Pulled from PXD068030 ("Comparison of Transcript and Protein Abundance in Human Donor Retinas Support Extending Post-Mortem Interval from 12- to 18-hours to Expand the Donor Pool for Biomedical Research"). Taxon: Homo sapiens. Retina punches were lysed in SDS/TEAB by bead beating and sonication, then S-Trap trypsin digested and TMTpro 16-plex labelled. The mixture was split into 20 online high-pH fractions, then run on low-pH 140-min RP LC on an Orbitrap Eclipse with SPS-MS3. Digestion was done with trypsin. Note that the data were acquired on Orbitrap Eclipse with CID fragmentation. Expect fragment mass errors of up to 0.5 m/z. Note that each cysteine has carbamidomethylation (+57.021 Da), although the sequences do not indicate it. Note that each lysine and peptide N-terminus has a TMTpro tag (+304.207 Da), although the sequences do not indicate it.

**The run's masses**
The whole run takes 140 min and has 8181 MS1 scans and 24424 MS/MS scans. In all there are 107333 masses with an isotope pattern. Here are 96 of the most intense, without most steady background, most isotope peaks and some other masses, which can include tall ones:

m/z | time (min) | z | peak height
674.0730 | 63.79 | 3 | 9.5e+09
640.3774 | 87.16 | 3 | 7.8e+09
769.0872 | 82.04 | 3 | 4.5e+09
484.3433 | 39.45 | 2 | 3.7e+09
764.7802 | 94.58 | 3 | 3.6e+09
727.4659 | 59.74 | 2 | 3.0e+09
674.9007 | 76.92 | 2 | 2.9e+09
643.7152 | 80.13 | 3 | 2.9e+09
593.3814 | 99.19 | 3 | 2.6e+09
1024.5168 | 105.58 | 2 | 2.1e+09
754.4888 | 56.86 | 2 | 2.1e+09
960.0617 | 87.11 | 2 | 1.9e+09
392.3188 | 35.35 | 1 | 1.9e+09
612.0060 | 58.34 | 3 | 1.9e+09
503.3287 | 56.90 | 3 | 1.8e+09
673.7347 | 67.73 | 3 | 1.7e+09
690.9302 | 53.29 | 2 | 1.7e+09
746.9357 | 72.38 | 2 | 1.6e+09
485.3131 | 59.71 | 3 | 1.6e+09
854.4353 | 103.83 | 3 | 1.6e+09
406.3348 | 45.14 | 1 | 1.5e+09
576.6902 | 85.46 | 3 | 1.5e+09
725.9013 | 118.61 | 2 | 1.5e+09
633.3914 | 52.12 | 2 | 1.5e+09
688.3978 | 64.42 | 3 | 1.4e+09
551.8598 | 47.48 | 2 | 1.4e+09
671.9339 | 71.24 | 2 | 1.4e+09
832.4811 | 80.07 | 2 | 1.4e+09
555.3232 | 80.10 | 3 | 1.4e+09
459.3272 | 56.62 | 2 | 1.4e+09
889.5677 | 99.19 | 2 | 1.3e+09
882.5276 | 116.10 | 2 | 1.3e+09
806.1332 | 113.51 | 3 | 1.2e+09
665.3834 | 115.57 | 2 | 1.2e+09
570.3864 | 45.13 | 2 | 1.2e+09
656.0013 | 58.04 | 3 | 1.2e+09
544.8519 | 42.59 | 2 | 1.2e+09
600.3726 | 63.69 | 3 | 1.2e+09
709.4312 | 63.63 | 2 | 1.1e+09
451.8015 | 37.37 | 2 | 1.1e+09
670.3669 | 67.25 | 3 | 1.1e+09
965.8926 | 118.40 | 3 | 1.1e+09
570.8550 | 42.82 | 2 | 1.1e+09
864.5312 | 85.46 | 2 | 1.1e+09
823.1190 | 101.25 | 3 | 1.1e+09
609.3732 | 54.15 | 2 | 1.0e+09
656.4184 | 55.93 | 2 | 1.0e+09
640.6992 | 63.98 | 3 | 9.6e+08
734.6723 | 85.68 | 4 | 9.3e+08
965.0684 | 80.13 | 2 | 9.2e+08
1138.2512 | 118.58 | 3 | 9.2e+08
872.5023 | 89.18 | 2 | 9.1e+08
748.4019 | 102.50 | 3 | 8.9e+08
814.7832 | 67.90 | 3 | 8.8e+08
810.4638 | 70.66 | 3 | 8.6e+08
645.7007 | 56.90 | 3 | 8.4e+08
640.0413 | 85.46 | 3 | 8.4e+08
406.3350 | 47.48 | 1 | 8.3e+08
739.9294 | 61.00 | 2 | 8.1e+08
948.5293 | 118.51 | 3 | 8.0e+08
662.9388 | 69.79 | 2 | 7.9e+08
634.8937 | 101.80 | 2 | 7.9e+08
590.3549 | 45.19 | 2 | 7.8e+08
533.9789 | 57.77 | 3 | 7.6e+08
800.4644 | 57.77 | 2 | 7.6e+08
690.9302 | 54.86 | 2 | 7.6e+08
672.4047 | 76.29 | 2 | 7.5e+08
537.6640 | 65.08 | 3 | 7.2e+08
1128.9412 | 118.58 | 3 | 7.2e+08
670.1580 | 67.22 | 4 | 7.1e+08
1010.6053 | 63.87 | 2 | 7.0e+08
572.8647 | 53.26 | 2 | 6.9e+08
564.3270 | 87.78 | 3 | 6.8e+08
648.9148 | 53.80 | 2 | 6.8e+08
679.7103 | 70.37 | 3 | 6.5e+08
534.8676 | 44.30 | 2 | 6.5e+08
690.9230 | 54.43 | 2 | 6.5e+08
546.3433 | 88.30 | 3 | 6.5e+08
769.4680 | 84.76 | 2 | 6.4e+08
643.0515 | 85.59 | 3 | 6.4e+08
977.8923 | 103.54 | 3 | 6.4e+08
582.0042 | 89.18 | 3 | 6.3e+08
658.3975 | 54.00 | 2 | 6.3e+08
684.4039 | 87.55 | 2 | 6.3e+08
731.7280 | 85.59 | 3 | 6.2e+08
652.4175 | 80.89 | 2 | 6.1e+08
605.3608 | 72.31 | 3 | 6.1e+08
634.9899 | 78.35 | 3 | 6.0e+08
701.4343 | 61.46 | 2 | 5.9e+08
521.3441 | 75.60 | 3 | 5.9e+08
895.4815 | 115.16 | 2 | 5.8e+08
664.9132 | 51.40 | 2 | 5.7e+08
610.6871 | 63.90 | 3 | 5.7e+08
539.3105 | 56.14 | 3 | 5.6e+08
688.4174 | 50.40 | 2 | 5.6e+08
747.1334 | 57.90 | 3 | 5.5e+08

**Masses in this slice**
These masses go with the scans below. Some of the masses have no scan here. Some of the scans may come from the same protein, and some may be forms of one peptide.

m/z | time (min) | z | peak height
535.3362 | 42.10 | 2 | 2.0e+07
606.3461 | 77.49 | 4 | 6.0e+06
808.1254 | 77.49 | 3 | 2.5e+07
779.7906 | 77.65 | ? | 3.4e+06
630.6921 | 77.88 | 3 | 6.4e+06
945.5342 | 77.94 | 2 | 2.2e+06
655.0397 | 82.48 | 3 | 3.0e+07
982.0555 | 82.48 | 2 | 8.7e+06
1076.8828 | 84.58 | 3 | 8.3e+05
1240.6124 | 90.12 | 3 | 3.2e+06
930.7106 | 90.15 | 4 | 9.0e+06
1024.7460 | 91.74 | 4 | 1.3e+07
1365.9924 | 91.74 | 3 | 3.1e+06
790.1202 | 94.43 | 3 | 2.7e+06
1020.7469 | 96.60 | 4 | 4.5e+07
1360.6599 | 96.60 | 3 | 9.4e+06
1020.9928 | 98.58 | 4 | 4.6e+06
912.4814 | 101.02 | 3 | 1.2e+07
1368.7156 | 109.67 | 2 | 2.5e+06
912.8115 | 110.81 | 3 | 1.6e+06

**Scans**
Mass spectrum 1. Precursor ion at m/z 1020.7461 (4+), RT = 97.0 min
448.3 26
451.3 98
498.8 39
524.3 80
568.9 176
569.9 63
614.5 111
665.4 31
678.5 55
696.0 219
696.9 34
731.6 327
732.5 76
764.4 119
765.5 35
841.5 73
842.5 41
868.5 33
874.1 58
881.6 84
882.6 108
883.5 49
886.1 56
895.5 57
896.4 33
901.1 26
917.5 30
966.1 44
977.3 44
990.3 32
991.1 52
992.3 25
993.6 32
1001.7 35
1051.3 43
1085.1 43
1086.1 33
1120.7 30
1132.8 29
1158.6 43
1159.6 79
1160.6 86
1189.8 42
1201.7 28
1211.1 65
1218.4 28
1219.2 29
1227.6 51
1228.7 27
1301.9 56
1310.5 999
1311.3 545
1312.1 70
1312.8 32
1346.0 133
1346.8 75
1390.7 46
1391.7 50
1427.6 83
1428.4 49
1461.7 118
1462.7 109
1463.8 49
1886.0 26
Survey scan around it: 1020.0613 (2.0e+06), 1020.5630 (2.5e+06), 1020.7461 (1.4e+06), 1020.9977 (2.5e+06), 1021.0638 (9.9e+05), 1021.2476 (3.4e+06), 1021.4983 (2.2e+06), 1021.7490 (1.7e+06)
Matched peaks:
- y1, 451.3
- y3, 678.5
- y4, 841.5
- y7, 1201.7
- y13 2+, 886.1
- y14 2+, 966.1
- y15 2+, 1001.7
- y16 2+, 1051.3
- y17 2+, 1132.8
- y18 2+, 1189.8
- y21 2+, 1310.5
- y22 2+, 1346.0
- y23 2+, 1427.6
- b3, 665.4
- b4, 764.4
- b5, 895.5
- b8, 1227.6
- b8 2+, 614.5
- b9, 1390.7
- b9 2+, 696.0
- b10, 1461.7
- b10 2+, 731.6
- b4 13C, 765.5
- y4 13C, 842.5
- b5 13C, 896.4
- b8 13C, 1228.7
- b9 13C, 1391.7
Top hit: SSWVMTCAYAPSGNYVACGGLDNICSIYNLK, 0.99
Protein: Guanine nucleotide-binding protein G(I)/G(S)/G(T) subunit beta-1 (GNB1, P62873) (or a close relative)

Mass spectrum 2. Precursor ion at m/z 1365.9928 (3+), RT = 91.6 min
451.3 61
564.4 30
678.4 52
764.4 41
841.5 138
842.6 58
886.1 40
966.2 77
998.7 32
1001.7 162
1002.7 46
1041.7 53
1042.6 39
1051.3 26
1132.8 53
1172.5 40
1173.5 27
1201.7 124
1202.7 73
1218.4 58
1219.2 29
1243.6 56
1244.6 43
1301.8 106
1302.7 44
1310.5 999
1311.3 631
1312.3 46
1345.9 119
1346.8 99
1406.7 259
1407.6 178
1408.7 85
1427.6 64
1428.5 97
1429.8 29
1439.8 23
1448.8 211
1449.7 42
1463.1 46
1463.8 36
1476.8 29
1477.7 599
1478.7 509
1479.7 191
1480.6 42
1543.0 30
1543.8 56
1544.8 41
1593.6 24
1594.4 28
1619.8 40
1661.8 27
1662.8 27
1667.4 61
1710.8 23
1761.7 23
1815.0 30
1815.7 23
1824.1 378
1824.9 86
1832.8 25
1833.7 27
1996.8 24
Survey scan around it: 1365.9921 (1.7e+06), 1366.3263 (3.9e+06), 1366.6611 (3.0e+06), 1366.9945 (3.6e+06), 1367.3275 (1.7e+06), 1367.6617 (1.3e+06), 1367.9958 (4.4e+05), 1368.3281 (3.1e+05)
Relative to scan 1, the neutral mass is about 16.00 Da heavier. Recurring here: scan 1's y7, y13 2+, y14 2+, y15 2+, y16 2+, y17 2+, y21 2+ and y22 2+. Moved by the same mass: that scan's b8 to 1243.6, b9 to 1406.7, b10 to 1477.7.
Matched peaks:
- y2, 564.4
- y3, 678.4
- y4, 841.5
- y6, 1041.7
- y7, 1201.7
- y10, 1543.8
- y13 2+, 886.1
- y14 2+, 966.2
- y15 2+, 1001.7
- y16 2+, 1051.3
- y17 2+, 1132.8
- y19 2+, 1218.4
- y21 2+, 1310.5
- y22 2+, 1345.9
- y25 2+, 1543.0
- y26 2+, 1593.6
- b4, 764.4
- b7, 1172.5
- b8, 1243.6
- b9, 1406.7
- b10, 1477.7
- b12, 1661.8
- b14, 1832.8
- b15 2+, 998.7
- y21-NH3 2+, 1301.8
- b14-NH3, 1815.7
- y4 13C, 842.6
- y6 13C, 1042.6
- b7 13C, 1173.5
- y7 13C, 1202.7
- b8 13C, 1244.6
- b9 13C, 1407.6
- b10 13C, 1478.7
- y10 13C, 1544.8
- b12 13C, 1662.8
- b14 13C, 1833.7
Top hit: SSWVM(+15.99)TCAYAPSGNYVACGGLDNICSIYNLK, 0.99
Protein: Guanine nucleotide-binding protein G(I)/G(S)/G(T) subunit beta-1 (GNB1, P62873) (or a close relative)

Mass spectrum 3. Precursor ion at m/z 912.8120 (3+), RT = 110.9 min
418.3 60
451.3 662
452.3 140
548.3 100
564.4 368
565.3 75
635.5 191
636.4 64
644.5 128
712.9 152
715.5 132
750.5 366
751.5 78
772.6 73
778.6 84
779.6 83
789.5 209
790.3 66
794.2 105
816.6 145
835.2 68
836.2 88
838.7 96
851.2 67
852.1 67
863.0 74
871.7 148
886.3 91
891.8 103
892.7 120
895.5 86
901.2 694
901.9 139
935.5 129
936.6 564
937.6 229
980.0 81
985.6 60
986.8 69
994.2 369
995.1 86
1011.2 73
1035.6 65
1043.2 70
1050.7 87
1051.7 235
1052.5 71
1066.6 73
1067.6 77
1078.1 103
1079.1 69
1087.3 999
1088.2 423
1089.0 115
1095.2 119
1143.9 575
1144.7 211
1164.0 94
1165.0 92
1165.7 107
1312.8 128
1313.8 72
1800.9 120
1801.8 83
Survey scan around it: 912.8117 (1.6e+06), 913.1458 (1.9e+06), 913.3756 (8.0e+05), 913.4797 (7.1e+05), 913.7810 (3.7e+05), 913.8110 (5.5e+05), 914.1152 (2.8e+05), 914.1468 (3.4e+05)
Matched peaks:
- y1, 451.3
- y2, 564.4
- y3, 635.5
- y4, 750.5
- y5, 936.6
- y6, 1035.6
- y9 2+, 712.9
- b1, 418.3
- b3, 644.5
- b4, 715.5
- b5, 772.6
- b6, 935.5
- b7, 1050.7
- b8, 1165.7
- b9, 1312.8
- b11 2+, 794.2
- b13, 1800.9
- b13 2+, 901.2
- b14 2+, 994.2
- b15 2+, 1051.7
- b16 2+, 1087.3
- b17 2+, 1143.9
- b16-H2O 2+, 1078.1
- y1 13C, 452.3
- y2 13C, 565.3
- y3 13C, 636.4
- y4 13C, 751.5
- y5 13C, 937.6
- b9 13C, 1313.8
Top hit: LLLAGYDDFNCN(+0.98)VWDALK, 0.50; else LLLAGYDDFN(+0.98)CNVWDALK, 0.45
Protein: Guanine nucleotide-binding protein G(I)/G(S)/G(T) subunit beta-1 (GNB1, P62873)

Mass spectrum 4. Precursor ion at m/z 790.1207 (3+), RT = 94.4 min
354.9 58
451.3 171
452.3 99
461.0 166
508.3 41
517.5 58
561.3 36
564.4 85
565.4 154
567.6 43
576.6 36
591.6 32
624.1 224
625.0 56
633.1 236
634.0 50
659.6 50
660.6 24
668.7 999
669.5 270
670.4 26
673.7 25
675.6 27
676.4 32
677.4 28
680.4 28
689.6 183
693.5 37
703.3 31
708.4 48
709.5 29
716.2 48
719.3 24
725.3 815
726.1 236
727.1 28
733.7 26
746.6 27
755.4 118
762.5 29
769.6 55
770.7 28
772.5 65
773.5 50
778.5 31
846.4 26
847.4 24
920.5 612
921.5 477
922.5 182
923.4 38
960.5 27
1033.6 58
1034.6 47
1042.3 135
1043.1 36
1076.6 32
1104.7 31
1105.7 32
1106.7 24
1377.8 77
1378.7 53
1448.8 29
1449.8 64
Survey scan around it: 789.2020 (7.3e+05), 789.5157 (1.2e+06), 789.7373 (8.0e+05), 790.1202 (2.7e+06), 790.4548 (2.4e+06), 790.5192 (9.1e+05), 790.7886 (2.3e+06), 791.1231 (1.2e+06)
Matched peaks:
- y1, 451.3
- y3, 708.4
- y5, 920.5
- y5 2+, 461.0
- y6, 1033.6
- y7, 1104.7
- b5, 846.4
- b9 2+, 633.1
- b10 2+, 668.7
- b11, 1448.8
- b11 2+, 725.3
- b9-H2O 2+, 624.1
- a4, 689.6
- y6 13C, 1034.6
Top hit: IVISEFGTLALPDPCK, 0.99
Protein: Carotenoid-cleaving dioxygenase, mitochondrial (BCO2, Q9BYV7)

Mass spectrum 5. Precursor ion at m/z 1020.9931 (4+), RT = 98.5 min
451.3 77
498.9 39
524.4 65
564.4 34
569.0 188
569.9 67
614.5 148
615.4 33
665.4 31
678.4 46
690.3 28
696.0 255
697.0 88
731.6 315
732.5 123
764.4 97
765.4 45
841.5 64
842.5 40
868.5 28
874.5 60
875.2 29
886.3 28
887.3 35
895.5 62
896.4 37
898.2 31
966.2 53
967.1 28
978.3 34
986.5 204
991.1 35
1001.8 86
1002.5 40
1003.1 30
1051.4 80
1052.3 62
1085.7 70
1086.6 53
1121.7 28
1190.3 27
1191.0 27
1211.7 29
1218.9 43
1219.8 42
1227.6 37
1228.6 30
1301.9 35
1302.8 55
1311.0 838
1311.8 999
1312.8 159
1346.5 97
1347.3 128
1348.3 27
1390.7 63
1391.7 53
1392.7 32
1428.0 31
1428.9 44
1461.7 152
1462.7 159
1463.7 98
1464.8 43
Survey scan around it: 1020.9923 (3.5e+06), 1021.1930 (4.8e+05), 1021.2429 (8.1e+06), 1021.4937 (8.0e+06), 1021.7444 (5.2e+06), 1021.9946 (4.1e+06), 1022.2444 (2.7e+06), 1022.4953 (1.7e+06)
Against scan 1, this peptide measures about 0.99 Da heavier. Recurring here: that scan's b9, b9 2+, b10, b10 2+, y3, y4, y15 2+ and y18 2+.
Matched peaks:
- y2, 564.4
- y3, 678.4
- y4, 841.5
- y9, 1428.9
- y15 2+, 1001.8
- y18 2+, 1190.3
- y21 2+, 1311.0
- y22 2+, 1346.5
- b3, 665.4
- b4, 764.4
- b5, 895.5
- b8, 1227.6
- b8 2+, 614.5
- b9, 1390.7
- b9 2+, 696.0
- b10, 1461.7
- b10 2+, 731.6
- b15 2+, 991.1
- b4 13C, 765.4
- y4 13C, 842.5
- b5 13C, 896.4
- b8 13C, 1228.6
- b9 13C, 1391.7
Top hit: SSWVMTCAYAPSGN(+0.98)YVACGGLDNICSIYNLK, 0.60; else SSWVMTCAYAPSGNYVACGGLDN(+0.98)ICSIYNLK, 0.25; else other, 0.15
Protein: Guanine nucleotide-binding protein G(I)/G(S)/G(T) subunit beta-1 (GNB1, P62873) (or a close relative)

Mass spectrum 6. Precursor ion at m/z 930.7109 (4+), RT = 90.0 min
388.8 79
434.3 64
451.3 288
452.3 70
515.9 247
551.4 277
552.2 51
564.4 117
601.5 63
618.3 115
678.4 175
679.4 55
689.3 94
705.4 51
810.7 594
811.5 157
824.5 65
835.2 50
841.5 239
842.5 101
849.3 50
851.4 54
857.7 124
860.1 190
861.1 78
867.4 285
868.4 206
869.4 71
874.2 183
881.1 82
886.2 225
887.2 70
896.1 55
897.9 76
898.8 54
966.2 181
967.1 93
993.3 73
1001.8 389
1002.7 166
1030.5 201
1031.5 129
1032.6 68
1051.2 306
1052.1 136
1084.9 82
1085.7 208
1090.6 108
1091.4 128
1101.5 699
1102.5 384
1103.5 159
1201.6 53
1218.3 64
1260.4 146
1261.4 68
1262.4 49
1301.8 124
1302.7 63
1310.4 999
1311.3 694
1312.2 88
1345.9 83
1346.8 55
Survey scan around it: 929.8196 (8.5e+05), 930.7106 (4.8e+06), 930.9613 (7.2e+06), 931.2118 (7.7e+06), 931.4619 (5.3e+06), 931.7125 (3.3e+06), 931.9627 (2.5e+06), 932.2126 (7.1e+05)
Against scan 1, this peptide measures about 360.14 Da lighter. The peaks in common include scan 1's y3, y4, y7, y14 2+, y15 2+, y16 2+, y21 2+ and y22 2+. Moved by the same mass, divided by the ion's charge: scan 1's b8 to 867.4 (b5 here), b9 to 1030.5 (b6 here), b9 2+ to 515.9 (b6 2+ here), b10 to 1101.5 (b7 here), b10 2+ to 551.4 (b7 2+ here).
Matched peaks:
- y1, 451.3
- y2, 564.4
- y3, 678.4
- y4, 841.5
- y7, 1201.6
- y7 2+, 601.5
- y12 2+, 857.7
- y14 2+, 966.2
- y15 2+, 1001.8
- y16 2+, 1051.2
- y19 2+, 1218.3
- y21 2+, 1310.4
- y22 2+, 1345.9
- b5, 867.4
- b6, 1030.5
- b6 2+, 515.9
- b7, 1101.5
- b7 2+, 551.4
- b12 2+, 810.7
- b13 2+, 860.1
- b21 2+, 1260.4
- y4-NH3, 824.5
- b3-H2O, 618.3
- y1 13C, 452.3
- y3 13C, 679.4
- y4 13C, 842.5
- b6 13C, 1031.5
- b7 13C, 1102.5
Top hit: VMTCAYAPSGNYVACGGLDNICSIYNLK, 0.99
Protein: Guanine nucleotide-binding protein G(I)/G(S)/G(T) subunit beta-1 (GNB1, P62873) (or a close relative)

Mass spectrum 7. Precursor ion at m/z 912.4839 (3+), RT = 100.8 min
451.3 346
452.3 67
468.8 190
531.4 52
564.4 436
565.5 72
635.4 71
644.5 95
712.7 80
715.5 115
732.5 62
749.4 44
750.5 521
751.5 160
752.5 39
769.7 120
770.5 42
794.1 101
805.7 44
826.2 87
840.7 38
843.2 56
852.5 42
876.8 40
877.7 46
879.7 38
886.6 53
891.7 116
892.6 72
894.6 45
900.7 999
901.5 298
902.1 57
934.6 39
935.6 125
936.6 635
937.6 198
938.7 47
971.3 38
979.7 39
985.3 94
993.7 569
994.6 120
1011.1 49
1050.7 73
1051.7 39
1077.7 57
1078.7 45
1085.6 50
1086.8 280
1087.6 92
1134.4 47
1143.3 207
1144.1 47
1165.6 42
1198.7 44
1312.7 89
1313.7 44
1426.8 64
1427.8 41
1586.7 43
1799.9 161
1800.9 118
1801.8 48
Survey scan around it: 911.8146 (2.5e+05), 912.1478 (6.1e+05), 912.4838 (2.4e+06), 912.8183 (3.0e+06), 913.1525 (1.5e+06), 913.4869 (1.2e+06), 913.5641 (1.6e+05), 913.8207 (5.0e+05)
Matched peaks:
- y1, 451.3
- y2, 564.4
- y3, 635.4
- y4, 750.5
- y5, 936.6
- y9 2+, 712.7
- y14 2+, 1011.1
- b2, 531.4
- b3, 644.5
- b4, 715.5
- b6, 935.6
- b7, 1050.7
- b8, 1165.6
- b9, 1312.7
- b10, 1426.8
- b11, 1586.7
- b11 2+, 794.1
- b13, 1799.9
- b13 2+, 900.7
- b14 2+, 993.7
- b16 2+, 1086.8
- b17 2+, 1143.3
- y4-H2O, 732.5
- b13-H2O 2+, 891.7
- y5 2+ or b6 2+, 468.8
- y1 13C, 452.3
- y2 13C, 565.5
- y4 13C, 751.5
- y5 13C, 937.6
- b7 13C, 1051.7
- b9 13C, 1313.7
- b10 13C, 1427.8
Top hit: LLLAGYDDFNCNVWDALK, 0.99
Protein: Guanine nucleotide-binding protein G(I)/G(S)/G(T) subunit beta-1 (GNB1, P62873)

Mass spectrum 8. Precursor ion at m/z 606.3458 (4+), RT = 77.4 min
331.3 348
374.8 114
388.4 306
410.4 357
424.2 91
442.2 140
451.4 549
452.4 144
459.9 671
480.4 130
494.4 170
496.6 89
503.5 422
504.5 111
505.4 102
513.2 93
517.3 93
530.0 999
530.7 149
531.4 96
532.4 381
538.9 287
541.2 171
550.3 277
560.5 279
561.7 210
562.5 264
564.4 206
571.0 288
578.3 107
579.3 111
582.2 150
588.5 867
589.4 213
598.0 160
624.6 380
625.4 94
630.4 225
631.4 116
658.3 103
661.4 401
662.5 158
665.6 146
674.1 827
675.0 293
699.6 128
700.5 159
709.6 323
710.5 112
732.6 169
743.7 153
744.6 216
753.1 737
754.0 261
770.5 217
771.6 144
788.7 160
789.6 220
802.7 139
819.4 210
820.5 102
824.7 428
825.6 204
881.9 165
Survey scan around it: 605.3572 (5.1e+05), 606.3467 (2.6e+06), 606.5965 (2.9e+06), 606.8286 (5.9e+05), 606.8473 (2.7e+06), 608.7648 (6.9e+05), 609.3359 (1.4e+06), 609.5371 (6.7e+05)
Matched peaks:
- y1, 451.4
- y2, 564.4
- y3, 661.4
- y3 2+, 331.3
- y4 2+, 388.4
- y8 2+, 624.6
- y9 2+, 674.1
- y10 2+, 709.6
- y11 2+, 753.1
- y12 2+, 802.7
- b6, 819.4
- b9 2+, 538.9
- b10 2+, 588.5
- b12 2+, 732.6
- b14 2+, 824.7
- b9-H2O 2+, 530.0
- y1 13C, 452.4
- y3 13C, 662.5
- b6 13C, 820.5
Top hit: DLSAGAVSAVQCIANPIK, 0.99
Protein: Isoaspartyl peptidase/L-asparaginase (ASRGL1, Q7L266)

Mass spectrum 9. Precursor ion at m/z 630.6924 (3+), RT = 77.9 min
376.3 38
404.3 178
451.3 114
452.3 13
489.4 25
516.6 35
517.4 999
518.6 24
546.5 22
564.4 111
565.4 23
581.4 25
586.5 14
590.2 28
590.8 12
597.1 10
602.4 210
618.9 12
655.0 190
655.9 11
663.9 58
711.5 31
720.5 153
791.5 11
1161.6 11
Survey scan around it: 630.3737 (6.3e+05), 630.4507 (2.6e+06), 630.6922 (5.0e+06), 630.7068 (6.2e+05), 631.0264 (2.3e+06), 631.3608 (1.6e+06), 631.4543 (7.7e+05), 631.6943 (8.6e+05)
Matched peaks:
- y1, 451.3
- y2, 564.4
- y3, 711.5
- b1, 376.3
- b6, 791.5
- b7 2+, 489.4
- b9 2+, 590.2
- b11 2+, 720.5
- b9-H2O 2+, 581.4
- b10-H2O 2+, 655.0
- y1 13C, 452.3
- y2 13C, 565.4
Top hit: AVATGSWDSFLK, 0.90
Protein: Guanine nucleotide-binding protein G(I)/G(S)/G(T) subunit beta-1 (GNB1, P62873) (or a close relative)

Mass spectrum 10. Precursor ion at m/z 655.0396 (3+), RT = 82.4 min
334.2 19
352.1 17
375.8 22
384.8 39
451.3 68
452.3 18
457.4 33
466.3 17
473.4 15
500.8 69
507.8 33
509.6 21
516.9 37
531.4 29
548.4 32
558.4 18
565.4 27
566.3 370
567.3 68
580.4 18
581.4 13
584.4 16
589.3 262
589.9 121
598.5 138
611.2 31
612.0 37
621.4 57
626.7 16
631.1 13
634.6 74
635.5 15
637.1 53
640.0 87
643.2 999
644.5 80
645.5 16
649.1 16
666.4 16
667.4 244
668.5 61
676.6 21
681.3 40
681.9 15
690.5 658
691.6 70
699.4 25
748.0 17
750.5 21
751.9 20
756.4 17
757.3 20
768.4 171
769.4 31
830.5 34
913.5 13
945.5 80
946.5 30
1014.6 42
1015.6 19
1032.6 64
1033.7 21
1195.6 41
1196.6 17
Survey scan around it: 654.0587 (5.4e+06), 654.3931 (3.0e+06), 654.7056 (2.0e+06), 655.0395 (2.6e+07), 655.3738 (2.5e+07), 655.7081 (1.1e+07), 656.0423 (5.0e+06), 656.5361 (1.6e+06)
Matched peaks:
- y1, 451.3
- y2, 566.3
- y3, 667.4
- y4, 768.4
- y4 2+, 384.8
- b2, 531.4
- b3, 644.5
- b4, 830.5
- b5, 945.5
- b6, 1032.6
- b6 2+, 516.9
- b7, 1195.6
- b7 2+, 598.5
- b9 2+, 699.4
- y2-H2O, 548.4
- y4-H2O, 750.5
- b6-H2O, 1014.6
- b6-H2O 2+, 507.8
- b7-H2O 2+, 589.3
- b8-H2O 2+, 640.0
- b9-H2O 2+, 690.5
- y1 13C, 452.3
- b3 13C, 645.5
- y3 13C, 668.5
- y4 13C, 769.4
- b5 13C, 946.5
- b6-H2O 13C, 1015.6
- b6 13C, 1033.7
- b7 13C, 1196.6
Top hit: LIIWDSYTTN(+0.98)K, 0.99
Protein: Guanine nucleotide-binding protein G(I)/G(S)/G(T) subunit beta-1 (GNB1, P62873) (or a close relative)

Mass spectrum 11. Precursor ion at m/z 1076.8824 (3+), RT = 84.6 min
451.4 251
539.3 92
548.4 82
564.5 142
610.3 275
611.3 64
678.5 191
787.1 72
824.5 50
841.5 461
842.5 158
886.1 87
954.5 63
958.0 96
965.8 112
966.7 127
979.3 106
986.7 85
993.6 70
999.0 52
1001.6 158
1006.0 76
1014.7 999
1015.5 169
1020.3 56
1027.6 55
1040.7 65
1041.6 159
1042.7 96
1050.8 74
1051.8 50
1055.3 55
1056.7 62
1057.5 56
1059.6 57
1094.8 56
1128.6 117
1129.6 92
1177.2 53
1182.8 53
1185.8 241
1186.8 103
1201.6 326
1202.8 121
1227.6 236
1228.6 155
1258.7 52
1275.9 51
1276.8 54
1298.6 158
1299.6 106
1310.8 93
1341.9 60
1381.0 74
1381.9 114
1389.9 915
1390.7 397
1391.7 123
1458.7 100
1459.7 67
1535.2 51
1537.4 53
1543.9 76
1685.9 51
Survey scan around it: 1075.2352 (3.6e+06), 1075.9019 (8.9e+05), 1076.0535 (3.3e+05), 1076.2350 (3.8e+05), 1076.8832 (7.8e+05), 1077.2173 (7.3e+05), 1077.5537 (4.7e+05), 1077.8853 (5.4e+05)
Relative to scan 6, the neutral mass is about 491.19 Da lighter. Shared peaks include scan 6's y1, y2, y3, y4, y7 and y15 2+. Shifted by that mass, divided by the ion's charge: that scan's b6 to 539.3 (b2 here), b7 to 610.3 (b3 here), b21 2+ to 1014.7 (b17 2+ here).
Matched peaks:
- y1, 451.4
- y2, 564.5
- y3, 678.5
- y4, 841.5
- y5, 954.5
- y6, 1041.6
- y7, 1201.6
- y10, 1543.9
- y13 2+, 886.1
- y15 2+, 1001.6
- b2, 539.3
- b3, 610.3
- b8, 1128.6
- b9, 1227.6
- b10, 1298.6
- b11, 1458.7
- b13 2+, 787.1
- b14, 1685.9
- b16 2+, 958.0
- b17 2+, 1014.7
- b18 2+, 1094.8
- b23 2+, 1389.9
- y4-NH3, 824.5
- b20-H2O 2+, 1185.8
- b3 13C, 611.3
- y4 13C, 842.5
- y6 13C, 1042.7
- b8 13C, 1129.6
- y7 13C, 1202.8
- b9 13C, 1228.6
- b10 13C, 1299.6
- b11 13C, 1459.7
Top hit: AYAPSGNYVACGGLDNICSIYNLK, 0.99
Protein: Guanine nucleotide-binding protein G(I)/G(S)/G(T) subunit beta-1 (GNB1, P62873) (or a close relative)

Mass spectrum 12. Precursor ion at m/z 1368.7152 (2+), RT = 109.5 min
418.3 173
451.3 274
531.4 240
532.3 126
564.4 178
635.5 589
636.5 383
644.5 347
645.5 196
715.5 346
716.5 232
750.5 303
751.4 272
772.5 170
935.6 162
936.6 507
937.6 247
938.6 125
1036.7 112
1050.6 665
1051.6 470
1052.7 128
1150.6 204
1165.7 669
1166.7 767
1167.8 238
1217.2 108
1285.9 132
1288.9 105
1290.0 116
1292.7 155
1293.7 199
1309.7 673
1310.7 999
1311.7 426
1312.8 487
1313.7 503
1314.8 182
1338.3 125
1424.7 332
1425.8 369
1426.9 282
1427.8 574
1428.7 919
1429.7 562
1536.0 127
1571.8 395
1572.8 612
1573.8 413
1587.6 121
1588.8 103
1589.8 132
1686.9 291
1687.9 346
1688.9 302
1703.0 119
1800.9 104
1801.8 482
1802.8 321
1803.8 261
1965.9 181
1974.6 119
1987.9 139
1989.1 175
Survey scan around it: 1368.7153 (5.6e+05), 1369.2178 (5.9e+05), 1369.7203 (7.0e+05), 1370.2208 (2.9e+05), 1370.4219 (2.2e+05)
Against scan 7, this peptide measures about 0.99 Da heavier. Shared peaks include scan 7's b7, b8, b9, y1, y2, y3, y4 and y5.
Matched peaks:
- y1, 451.3
- y2, 564.4
- y3, 635.5
- y4, 750.5
- y5, 936.6
- y8, 1309.7
- y9, 1424.7
- y10, 1571.8
- y11, 1686.9
- y12, 1801.8
- b1, 418.3
- b2, 531.4
- b3, 644.5
- b4, 715.5
- b5, 772.5
- b6, 935.6
- b7, 1050.6
- b8, 1165.7
- b9, 1312.8
- b10, 1427.8
- b13, 1800.9
- y8-NH3, 1292.7
- y5 13C, 937.6
- b7 13C, 1051.6
- b9 13C, 1313.7
- y9 13C, 1425.8
- y11 13C, 1687.9
- y12 13C, 1802.8
Top hit: LLLAGYDDFN(+0.98)CNVWDALK, 0.60; else LLLAGYDDFNCN(+0.98)VWDALK, 0.20; else other, 0.20
Protein: Guanine nucleotide-binding protein G(I)/G(S)/G(T) subunit beta-1 (GNB1, P62873), if the peptide is right

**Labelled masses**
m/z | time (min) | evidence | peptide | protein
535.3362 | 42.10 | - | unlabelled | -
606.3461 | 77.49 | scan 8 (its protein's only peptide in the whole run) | DLSAGAVSAVQCIANPIK | ASRGL1 (rests on one peptide)
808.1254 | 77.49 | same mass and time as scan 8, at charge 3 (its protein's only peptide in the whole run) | DLSAGAVSAVQCIANPIK | ASRGL1 (rests on one peptide)
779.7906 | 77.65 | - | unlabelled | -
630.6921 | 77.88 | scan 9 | AVATGSWDSFLK | GNB1 (or a close relative)
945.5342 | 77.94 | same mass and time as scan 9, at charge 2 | AVATGSWDSFLK | GNB1 (or a close relative)
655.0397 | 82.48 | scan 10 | LIIWDSYTTN(+0.98)K | GNB1 (or a close relative)
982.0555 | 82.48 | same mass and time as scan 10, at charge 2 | LIIWDSYTTN(+0.98)K | GNB1 (or a close relative)
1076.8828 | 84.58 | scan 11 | AYAPSGNYVACGGLDNICSIYNLK | GNB1 (or a close relative)
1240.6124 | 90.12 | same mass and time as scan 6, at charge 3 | VMTCAYAPSGNYVACGGLDNICSIYNLK | GNB1 (or a close relative)
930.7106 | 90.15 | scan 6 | VMTCAYAPSGNYVACGGLDNICSIYNLK | GNB1 (or a close relative)
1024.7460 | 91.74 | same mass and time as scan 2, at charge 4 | SSWVM(+15.99)TCAYAPSGNYVACGGLDNICSIYNLK | GNB1 (or a close relative)
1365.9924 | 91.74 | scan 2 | SSWVM(+15.99)TCAYAPSGNYVACGGLDNICSIYNLK | GNB1 (or a close relative)
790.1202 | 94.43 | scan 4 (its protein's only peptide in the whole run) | IVISEFGTLALPDPCK | BCO2 (rests on one peptide)
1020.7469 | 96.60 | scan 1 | SSWVMTCAYAPSGNYVACGGLDNICSIYNLK | GNB1 (or a close relative)
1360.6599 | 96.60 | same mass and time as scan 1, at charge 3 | SSWVMTCAYAPSGNYVACGGLDNICSIYNLK | GNB1 (or a close relative)
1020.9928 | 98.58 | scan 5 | SSWVMTCAYAPSGN(+0.98)YVACGGLDNICSIYNLK (site uncertain) | GNB1 (or a close relative)
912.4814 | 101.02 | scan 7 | LLLAGYDDFNCNVWDALK | GNB1
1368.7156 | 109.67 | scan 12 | LLLAGYDDFN(+0.98)CNVWDALK (uncertain) | GNB1, if the peptide is right
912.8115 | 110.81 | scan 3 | LLLAGYDDFNCN(+0.98)VWDALK (site uncertain) | GNB1

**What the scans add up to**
- Scans 1, 2, 3, 5, 6, 7, 9, 10 and 11: 6 peptides of Guanine nucleotide-binding protein G(I)/G(S)/G(T) subunit beta-1 (GNB1, P62873). These scans cover residues 79-89, 97-127, 284-301 and 326-337 of its 340 residues. 5 of the peptides could also come from a close relative. Scan 12 may belong here too.